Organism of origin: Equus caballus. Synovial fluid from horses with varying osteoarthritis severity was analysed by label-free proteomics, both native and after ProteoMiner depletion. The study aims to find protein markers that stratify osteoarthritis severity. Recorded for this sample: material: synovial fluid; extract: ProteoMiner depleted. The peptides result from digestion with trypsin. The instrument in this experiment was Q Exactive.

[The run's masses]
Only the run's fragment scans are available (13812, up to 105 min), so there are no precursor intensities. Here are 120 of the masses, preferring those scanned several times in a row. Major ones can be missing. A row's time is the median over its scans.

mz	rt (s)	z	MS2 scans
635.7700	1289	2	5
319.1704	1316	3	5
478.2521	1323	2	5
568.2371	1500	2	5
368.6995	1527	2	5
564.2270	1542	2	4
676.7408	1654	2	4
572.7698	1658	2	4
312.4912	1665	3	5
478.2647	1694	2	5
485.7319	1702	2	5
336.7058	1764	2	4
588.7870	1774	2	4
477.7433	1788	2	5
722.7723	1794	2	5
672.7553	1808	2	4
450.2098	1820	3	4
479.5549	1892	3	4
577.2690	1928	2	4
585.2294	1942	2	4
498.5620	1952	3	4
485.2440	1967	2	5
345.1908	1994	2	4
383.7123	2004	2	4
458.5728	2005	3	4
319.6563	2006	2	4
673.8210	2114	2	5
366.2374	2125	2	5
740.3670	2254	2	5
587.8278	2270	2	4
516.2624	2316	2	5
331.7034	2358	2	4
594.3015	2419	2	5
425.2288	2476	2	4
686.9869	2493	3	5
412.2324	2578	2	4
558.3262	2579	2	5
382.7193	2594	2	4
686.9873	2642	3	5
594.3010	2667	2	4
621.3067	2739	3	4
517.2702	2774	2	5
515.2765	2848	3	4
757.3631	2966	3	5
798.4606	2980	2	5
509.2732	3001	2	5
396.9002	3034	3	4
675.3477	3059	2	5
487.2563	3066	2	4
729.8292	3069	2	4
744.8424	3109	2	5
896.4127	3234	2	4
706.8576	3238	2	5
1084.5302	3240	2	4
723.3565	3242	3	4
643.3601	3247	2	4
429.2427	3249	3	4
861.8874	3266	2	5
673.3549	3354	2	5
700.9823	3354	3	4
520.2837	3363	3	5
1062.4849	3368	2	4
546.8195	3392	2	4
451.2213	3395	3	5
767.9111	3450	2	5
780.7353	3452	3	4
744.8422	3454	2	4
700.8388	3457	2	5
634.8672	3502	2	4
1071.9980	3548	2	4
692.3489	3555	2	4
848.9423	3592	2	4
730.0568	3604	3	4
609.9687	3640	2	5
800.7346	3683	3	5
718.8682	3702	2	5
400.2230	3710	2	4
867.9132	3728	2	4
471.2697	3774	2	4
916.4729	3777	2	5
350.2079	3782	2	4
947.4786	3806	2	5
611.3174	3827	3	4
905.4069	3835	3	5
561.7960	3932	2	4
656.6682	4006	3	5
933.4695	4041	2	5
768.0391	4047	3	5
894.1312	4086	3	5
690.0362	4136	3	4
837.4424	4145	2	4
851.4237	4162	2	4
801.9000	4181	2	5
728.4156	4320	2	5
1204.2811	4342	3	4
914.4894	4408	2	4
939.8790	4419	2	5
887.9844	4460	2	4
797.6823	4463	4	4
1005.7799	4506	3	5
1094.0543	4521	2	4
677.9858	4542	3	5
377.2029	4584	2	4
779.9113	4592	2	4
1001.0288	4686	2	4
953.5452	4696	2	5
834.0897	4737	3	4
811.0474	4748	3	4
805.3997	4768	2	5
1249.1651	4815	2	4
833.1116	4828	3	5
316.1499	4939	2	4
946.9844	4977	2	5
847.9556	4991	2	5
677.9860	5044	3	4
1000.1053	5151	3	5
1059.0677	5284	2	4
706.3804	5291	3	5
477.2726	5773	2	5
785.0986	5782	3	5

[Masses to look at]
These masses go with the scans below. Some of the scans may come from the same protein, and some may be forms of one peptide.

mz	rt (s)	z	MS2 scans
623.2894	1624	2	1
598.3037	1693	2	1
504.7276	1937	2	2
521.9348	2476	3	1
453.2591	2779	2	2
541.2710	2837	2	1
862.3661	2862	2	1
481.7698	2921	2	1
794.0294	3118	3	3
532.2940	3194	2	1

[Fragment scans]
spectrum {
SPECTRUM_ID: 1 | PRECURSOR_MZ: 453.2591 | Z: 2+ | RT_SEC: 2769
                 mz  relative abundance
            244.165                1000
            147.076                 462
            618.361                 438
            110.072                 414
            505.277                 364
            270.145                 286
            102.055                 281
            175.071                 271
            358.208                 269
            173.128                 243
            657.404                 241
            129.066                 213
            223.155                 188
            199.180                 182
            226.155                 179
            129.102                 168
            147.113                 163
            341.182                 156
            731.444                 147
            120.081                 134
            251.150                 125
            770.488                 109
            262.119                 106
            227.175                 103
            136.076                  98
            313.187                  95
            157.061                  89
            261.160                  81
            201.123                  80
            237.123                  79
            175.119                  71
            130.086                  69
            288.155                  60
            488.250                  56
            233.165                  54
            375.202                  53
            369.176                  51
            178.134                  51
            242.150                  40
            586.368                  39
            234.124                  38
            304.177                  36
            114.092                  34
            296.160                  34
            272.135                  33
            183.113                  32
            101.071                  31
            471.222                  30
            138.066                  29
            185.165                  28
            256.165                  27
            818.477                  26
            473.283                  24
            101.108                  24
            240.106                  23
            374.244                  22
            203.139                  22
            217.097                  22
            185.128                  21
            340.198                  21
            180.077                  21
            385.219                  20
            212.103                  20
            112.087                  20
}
Proposed peptides:
  SSLLFNPK	99%
Peak identities:
* 147.113 = y1
* 244.165 = y2
* 358.208 = y3
* 505.277 = y4
* 618.361 = y5
* 731.444 = y6
* 818.477 = y7
* 175.071 = b2
* 288.155 = b3
* 129.102 = y1-H2O
* 130.086 = y1-NH3
* 226.155 = y2-H2O
* 340.198 = y3-H2O
* 341.182 = y3-NH3
* 488.250 = y4-NH3
* 157.061 = b2-H2O
* 270.145 = b3-H2O
* 147.076 = a2
* 173.128 = int SL-CO
* 183.113 = int SL-H2O
* 199.180 = int LL-CO
* 201.123 = int SL
* 212.103 = int NP
* 227.175 = int LL
* 233.165 = int LF-CO
* 234.124 = int FN-CO
* 261.160 = int LF
* 262.119 = int FN
* 374.244 = int LLF
* 375.202 = int LFN
* 101.108 = imm. K
* 120.081 = imm. F

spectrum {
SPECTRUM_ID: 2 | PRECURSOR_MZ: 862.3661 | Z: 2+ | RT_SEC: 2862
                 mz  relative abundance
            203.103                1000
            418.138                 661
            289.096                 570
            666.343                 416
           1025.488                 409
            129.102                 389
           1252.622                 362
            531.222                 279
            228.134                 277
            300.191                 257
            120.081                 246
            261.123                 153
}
Proposed peptides:
  C[Carbamidomethyl]QEILSVDC[Carbamidomethyl]STNNPS	90%
Peak identities:
* 203.103 = y2
* 289.096 = b2
* 418.138 = b3
* 531.222 = b4
* 300.191 = int LSV

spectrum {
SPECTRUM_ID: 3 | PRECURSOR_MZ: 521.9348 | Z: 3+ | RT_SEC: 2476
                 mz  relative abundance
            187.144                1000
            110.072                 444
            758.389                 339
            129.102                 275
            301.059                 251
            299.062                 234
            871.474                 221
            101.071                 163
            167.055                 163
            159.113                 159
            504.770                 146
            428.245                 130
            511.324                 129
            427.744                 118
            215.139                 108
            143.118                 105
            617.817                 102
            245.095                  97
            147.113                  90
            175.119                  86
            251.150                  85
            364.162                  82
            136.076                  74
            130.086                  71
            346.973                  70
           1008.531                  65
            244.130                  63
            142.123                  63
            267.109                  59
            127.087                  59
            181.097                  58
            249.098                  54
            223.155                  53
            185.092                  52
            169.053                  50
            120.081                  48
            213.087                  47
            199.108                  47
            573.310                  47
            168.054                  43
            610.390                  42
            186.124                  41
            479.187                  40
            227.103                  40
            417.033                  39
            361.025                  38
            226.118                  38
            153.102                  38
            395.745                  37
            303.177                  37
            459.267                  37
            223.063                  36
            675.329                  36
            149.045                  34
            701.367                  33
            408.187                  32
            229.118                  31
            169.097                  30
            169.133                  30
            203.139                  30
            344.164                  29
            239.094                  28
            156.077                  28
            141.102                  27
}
Proposed peptides:
  TLDPEHLGQNGVQR	99%
Peak identities:
* 175.119 = y1
* 303.177 = y2
* 459.267 = y4
* 573.310 = y5
* 701.367 = y6
* 758.389 = y7
* 871.474 = y8
* 1008.531 = y9
* 504.770 = y9++
* 617.817 = y11++
* 675.329 = y12++
* 215.139 = b2
* 187.144 = a2
* 185.092 = int DP-CO
* 199.108 = int PE-CO
* 213.087 = int DP
* 223.155 = int HL-CO
* 227.103 = int PE
* 229.118 = int LD
* 249.098 = int EH-H2O
* 251.150 = int HL
* 267.109 = int EH
* 364.162 = int PEH
* 479.187 = int DPEH
* 101.071 = imm. Q
* 110.072 = imm. H

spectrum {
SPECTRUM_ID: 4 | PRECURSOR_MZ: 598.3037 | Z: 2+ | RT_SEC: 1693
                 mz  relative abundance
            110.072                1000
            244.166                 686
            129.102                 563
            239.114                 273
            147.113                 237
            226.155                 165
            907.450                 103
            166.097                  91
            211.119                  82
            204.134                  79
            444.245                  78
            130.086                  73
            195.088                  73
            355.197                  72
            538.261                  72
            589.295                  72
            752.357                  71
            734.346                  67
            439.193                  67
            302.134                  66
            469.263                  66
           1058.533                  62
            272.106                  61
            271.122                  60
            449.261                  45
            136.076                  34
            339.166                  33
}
Proposed peptides:
  HTEAVVDAEPK	99%
Peak identities:
* 147.113 = y1
* 244.166 = y2
* 444.245 = y4
* 1058.533 = y10
* 239.114 = b2
* 439.193 = b4
* 538.261 = b5
* 752.357 = b7
* 129.102 = y1-H2O
* 130.086 = y1-NH3
* 226.155 = y2-H2O
* 355.197 = y3-H2O
* 734.346 = b7-H2O
* 211.119 = a2
* 589.295 = precursor-H2O++
* 302.134 = int TEA
* 110.072 = imm. H

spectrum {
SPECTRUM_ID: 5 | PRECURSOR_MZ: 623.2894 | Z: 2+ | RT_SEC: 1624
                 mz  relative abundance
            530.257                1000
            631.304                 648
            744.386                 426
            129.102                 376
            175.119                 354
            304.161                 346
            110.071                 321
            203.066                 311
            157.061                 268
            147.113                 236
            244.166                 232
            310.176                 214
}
Proposed peptides:
  SDGNQLTPEER	99%
Peak identities:
* 175.119 = y1
* 304.161 = y2
* 530.257 = y4
* 631.304 = y5
* 744.386 = y6
* 203.066 = b2

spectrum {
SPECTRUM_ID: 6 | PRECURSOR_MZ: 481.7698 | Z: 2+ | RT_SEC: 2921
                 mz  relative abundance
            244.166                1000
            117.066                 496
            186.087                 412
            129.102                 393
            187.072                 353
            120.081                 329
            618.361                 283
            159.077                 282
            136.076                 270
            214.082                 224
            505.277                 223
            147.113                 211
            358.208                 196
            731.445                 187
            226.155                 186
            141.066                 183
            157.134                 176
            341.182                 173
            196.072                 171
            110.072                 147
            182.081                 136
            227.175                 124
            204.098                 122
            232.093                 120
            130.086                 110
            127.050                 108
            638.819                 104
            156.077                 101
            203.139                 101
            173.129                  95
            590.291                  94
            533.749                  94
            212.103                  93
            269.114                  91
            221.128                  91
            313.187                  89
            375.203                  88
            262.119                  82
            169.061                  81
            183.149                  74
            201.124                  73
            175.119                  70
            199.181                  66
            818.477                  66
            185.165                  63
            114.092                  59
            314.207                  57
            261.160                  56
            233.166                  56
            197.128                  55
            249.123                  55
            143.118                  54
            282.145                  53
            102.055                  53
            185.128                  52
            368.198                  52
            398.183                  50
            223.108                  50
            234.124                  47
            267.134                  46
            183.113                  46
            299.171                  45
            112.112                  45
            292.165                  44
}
Relative to scan 1, this peptide measures about 57.02 Da heavier. Recurring here: that scan's y1, y2, y3, y4, y5, y6 and y7. Shifted by that mass: scan 1's b2 to 232.093.
Proposed peptides:
  [Carbamidomethyl]-SSLLFNPK	90%
Peak identities:
* 147.113 = y1
* 244.166 = y2
* 358.208 = y3
* 505.277 = y4
* 618.361 = y5
* 731.445 = y6
* 818.477 = y7
* 232.093 = b2
* 129.102 = y1-H2O
* 130.086 = y1-NH3
* 226.155 = y2-H2O
* 341.182 = y3-NH3
* 214.082 = b2-H2O
* 117.066 = a1
* 204.098 = a2
* 173.129 = int SL-CO
* 183.113 = int SL-H2O
* 199.181 = int LL-CO
* 201.124 = int SL
* 212.103 = int NP
* 227.175 = int LL
* 233.166 = int LF-CO
* 234.124 = int FN-CO
* 261.160 = int LF
* 262.119 = int FN
* 314.207 = int SLL
* 375.203 = int LFN
* 120.081 = imm. F

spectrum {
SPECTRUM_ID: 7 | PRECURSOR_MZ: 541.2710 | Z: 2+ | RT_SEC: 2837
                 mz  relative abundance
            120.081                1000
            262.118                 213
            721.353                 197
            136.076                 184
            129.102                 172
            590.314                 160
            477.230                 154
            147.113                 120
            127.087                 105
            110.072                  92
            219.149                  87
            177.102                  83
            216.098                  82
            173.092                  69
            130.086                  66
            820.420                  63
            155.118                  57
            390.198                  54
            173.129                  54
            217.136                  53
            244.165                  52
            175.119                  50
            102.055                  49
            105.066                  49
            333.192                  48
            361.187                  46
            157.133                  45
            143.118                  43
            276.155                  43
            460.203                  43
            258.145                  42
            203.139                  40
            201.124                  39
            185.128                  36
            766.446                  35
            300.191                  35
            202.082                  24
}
Proposed peptides:
  GGFVMLSNEK	99%
Peak identities:
* 147.113 = y1
* 276.155 = y2
* 390.198 = y3
* 477.230 = y4
* 590.314 = y5
* 721.353 = y6
* 820.420 = y7
* 262.118 = b3
* 361.187 = b4
* 129.102 = y1-H2O
* 130.086 = y1-NH3
* 258.145 = y2-H2O
* 460.203 = y4-NH3
* 333.192 = a4
* 173.129 = int LS-CO
* 201.124 = int LS
* 202.082 = int SN
* 102.055 = imm. E
* 120.081 = imm. F

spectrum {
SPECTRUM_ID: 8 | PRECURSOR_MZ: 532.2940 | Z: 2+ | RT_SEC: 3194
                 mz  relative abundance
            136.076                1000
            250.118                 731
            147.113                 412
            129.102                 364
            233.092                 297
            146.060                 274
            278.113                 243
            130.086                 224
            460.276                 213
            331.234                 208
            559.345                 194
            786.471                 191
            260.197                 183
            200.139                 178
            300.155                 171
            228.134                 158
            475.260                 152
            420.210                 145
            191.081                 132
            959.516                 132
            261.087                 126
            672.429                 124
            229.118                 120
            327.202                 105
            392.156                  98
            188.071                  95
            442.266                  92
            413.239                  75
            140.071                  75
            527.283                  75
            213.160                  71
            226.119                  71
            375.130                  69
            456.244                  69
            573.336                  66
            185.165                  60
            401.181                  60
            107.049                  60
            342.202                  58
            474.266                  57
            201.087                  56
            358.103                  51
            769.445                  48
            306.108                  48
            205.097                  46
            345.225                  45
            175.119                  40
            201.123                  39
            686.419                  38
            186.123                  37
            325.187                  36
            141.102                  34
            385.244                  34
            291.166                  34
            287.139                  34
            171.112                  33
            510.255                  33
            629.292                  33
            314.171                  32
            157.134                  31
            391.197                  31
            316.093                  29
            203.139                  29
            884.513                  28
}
Proposed peptides:
  NYNLVEALK	99%
Peak identities:
* 147.113 = y1
* 260.197 = y2
* 331.234 = y3
* 460.276 = y4
* 559.345 = y5
* 672.429 = y6
* 786.471 = y7
* 278.113 = b2
* 392.156 = b3
* 129.102 = y1-H2O
* 130.086 = y1-NH3
* 442.266 = y4-H2O
* 769.445 = y7-NH3
* 261.087 = b2-NH3
* 375.130 = b3-NH3
* 250.118 = a2
* 185.165 = int LV-CO
* 200.139 = int NL-CO
* 201.087 = int EA
* 201.123 = int VE-CO
* 213.160 = int LV
* 228.134 = int NL
* 229.118 = int VE
* 300.155 = int VEA
* 314.171 = int EAL
* 327.202 = int NLV
* 342.202 = int LVE
* 391.197 = int YNL
* 413.239 = int LVEA
* 456.244 = int NLVE
* 136.076 = imm. Y

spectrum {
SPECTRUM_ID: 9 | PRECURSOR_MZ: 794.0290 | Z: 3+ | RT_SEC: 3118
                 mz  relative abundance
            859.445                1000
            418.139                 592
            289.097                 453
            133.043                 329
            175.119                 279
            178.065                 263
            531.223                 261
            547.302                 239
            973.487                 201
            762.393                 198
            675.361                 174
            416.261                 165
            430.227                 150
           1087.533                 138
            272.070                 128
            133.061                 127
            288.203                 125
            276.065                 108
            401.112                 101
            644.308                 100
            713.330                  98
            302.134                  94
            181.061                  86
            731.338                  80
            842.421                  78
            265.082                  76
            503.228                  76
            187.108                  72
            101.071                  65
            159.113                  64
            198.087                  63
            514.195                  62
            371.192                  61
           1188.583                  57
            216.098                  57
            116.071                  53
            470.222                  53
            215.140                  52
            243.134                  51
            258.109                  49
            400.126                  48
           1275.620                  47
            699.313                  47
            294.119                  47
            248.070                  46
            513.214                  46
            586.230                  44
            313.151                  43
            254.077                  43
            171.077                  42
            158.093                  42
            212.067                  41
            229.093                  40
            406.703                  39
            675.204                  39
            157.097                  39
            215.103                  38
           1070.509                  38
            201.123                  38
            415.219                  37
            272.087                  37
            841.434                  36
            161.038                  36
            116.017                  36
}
Relative to scan 2, this peptide measures about 656.35 Da heavier. Shared peaks include scan 2's b2, b3 and b4. Shifted by that mass: scan 2's y2 to 859.445 (y7 here).
Proposed peptides:
  C[Carbamidomethyl]QEILSVDC[Carbamidomethyl]STNNPSQMQLR	99%
Peak identities:
* 175.119 = y1
* 288.203 = y2
* 416.261 = y3
* 547.302 = y4
* 675.361 = y5
* 762.393 = y6
* 859.445 = y7
* 430.227 = y7++
* 973.487 = y8
* 1087.533 = y9
* 1188.583 = y10
* 1275.620 = y11
* 289.097 = b2
* 418.139 = b3
* 531.223 = b4
* 644.308 = b5
* 731.338 = b6
* 158.093 = y1-NH3
* 841.434 = y7-H2O
* 842.421 = y7-NH3
* 1070.509 = y9-NH3
* 272.070 = b2-NH3
* 400.126 = b3-H2O
* 401.112 = b3-NH3
* 513.214 = b4-H2O
* 514.195 = b4-NH3
* 713.330 = b6-H2O
* 133.043 = a1
* 503.228 = a4
* 159.113 = int SV-CO
* 187.108 = int SV
* 198.087 = int TN-H2O
* 201.123 = int LS
* 215.103 = int VD
* 215.140 = int EI-CO
* 216.098 = int TN
* 229.093 = int NN
* 243.134 = int EI
* 248.070 = int C[Carbamidomethyl]S
* 258.109 = int QE
* 276.065 = int DC[Carbamidomethyl]
* 302.134 = int SVD
* 313.151 = int PSQ
* 371.192 = int QEI
* 415.219 = int LSVD
* 101.071 = imm. Q

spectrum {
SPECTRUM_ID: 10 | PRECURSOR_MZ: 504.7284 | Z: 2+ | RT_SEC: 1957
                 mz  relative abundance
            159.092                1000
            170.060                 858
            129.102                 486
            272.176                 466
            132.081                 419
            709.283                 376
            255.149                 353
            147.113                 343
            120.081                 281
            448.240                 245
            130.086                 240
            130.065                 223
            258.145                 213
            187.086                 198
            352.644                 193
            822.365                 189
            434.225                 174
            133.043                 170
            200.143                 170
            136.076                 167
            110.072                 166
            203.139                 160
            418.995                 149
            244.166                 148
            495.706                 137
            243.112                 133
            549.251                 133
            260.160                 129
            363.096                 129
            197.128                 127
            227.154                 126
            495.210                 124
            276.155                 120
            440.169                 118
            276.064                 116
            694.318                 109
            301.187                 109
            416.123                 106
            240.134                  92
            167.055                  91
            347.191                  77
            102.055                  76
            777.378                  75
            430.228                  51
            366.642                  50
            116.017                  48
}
Proposed peptides:
  WIC[Carbamidomethyl]DSAEK	99%
Peak identities:
* 147.113 = y1
* 276.155 = y2
* 347.191 = y3
* 434.225 = y4
* 549.251 = y5
* 709.283 = y6
* 822.365 = y7
* 129.102 = y1-H2O
* 130.086 = y1-NH3
* 258.145 = y2-H2O
* 272.176 = a2
* 363.096 = int C[Carbamidomethyl]DS
* 102.055 = imm. E
* 133.043 = imm. C(cam)
* 159.092 = imm. W

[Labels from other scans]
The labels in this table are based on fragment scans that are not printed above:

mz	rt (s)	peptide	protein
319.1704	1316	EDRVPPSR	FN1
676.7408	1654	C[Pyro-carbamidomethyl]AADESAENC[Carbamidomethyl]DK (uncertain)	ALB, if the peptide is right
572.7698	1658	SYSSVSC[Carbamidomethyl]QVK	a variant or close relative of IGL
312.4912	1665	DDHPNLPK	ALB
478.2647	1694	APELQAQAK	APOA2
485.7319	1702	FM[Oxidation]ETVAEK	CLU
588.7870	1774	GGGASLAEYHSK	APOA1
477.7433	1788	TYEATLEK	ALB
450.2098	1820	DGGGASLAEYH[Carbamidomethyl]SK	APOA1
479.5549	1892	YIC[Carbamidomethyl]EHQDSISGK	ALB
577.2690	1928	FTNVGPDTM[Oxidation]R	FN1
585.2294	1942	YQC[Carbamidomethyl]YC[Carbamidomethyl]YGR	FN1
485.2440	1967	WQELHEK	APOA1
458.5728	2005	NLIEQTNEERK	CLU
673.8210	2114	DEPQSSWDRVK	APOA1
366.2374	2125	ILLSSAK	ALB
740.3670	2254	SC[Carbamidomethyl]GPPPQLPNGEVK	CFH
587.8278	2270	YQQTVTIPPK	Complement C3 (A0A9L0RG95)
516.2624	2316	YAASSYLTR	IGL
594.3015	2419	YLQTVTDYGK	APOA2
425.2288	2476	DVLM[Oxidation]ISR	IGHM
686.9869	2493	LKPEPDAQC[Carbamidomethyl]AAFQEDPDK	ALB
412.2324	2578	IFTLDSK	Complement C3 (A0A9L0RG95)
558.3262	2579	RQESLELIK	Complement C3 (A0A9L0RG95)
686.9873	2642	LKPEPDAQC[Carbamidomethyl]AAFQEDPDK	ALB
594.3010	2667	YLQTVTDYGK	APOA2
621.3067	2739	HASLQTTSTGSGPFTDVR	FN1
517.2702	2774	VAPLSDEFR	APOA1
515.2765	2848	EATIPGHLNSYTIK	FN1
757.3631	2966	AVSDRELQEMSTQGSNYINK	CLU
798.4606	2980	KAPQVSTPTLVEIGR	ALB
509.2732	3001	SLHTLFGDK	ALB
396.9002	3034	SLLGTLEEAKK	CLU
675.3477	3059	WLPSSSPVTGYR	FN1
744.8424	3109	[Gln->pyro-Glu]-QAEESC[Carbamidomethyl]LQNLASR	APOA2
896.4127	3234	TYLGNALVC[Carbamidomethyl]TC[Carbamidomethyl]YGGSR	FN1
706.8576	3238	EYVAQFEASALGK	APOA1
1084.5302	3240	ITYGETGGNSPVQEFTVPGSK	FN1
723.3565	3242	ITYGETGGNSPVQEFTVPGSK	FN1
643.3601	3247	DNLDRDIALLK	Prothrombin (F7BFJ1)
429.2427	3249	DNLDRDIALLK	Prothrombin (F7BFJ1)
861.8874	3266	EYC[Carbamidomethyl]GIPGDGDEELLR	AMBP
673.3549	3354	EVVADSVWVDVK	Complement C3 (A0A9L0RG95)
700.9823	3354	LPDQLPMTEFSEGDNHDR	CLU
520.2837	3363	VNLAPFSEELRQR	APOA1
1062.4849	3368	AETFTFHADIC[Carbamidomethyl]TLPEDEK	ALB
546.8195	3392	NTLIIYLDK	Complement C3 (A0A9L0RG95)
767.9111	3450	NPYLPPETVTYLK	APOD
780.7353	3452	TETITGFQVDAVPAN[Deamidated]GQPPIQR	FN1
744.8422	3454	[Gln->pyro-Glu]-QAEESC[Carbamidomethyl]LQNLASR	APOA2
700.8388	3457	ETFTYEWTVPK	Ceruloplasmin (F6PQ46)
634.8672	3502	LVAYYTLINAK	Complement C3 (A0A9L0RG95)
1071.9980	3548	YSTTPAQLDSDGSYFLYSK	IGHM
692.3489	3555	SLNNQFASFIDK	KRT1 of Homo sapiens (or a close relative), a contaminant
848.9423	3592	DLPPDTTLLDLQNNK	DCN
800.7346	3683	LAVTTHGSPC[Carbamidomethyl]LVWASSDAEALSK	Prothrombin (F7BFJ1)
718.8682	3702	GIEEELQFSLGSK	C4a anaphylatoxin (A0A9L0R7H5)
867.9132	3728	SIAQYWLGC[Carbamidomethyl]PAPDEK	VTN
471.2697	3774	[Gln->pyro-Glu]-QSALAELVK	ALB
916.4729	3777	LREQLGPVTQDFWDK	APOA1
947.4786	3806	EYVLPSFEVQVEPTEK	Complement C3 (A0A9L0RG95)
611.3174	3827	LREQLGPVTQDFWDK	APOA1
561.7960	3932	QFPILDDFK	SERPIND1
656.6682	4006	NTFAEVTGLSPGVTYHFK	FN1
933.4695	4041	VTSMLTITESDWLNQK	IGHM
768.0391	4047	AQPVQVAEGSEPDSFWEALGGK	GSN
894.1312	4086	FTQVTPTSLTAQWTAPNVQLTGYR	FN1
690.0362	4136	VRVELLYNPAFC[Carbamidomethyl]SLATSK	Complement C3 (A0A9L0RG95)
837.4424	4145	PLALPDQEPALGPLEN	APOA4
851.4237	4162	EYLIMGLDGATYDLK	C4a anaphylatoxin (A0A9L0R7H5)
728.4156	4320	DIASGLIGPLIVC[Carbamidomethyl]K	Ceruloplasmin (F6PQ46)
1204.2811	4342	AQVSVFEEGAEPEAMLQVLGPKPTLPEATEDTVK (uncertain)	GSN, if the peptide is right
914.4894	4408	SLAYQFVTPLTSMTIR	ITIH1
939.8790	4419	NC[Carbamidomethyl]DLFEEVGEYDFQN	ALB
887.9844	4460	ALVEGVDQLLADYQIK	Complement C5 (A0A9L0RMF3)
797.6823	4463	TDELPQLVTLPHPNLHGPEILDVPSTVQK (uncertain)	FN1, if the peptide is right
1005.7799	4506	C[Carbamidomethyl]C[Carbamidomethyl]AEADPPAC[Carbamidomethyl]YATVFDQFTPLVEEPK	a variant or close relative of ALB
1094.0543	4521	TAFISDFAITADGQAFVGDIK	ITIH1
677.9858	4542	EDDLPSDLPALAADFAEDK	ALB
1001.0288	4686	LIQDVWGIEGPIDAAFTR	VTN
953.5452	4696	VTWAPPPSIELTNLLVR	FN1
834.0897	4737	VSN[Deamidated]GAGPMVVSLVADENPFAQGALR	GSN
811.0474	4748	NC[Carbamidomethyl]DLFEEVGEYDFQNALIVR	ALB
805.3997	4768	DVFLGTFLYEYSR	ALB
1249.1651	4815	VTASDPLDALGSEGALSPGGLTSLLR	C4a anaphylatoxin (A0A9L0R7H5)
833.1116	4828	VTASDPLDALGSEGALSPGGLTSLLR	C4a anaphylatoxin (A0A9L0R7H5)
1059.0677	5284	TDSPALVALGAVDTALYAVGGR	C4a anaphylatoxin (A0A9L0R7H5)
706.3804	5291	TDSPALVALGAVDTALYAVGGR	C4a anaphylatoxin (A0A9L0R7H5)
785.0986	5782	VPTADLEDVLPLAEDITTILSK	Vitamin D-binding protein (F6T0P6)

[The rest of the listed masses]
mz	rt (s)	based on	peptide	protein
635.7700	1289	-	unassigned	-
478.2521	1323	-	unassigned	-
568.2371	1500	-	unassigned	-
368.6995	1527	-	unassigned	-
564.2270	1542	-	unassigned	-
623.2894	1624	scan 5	SDGNQLTPEER	CD109
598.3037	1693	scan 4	HTEAVVDAEPK	ABI3BP
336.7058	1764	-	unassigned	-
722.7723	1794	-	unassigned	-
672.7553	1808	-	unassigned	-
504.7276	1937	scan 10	WIC[Carbamidomethyl]DSAEK	CCN3
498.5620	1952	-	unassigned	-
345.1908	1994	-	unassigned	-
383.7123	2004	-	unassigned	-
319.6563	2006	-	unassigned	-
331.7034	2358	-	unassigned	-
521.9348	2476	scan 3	TLDPEHLGQNGVQR	Complement C3 (A0A9L0RG95)
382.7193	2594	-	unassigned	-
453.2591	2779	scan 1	SSLLFNPK	CLU
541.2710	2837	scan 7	GGFVMLSNEK	PROS1
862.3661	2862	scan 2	C[Carbamidomethyl]QEILSVDC[Carbamidomethyl]STNNPS	CLU
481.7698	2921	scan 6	[Carbamidomethyl]-SSLLFNPK	CLU
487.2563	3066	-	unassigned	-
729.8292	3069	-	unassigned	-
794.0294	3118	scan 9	C[Carbamidomethyl]QEILSVDC[Carbamidomethyl]STNNPSQMQLR	CLU
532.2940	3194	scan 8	NYNLVEALK	SERPIND1
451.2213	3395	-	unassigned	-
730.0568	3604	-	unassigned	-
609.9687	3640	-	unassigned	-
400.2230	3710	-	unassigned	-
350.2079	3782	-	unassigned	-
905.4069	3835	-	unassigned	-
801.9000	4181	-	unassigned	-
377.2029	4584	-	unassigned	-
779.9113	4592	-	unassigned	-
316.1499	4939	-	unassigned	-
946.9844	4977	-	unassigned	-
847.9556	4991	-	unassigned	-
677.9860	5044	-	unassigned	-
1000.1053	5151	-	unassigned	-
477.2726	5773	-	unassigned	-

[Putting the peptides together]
- Scans 1, 2, 6 and 9: 3 peptides of Clusterin (CLU, Q29482). These scans cover residues 215-222 and 305-324 of its 449 residues.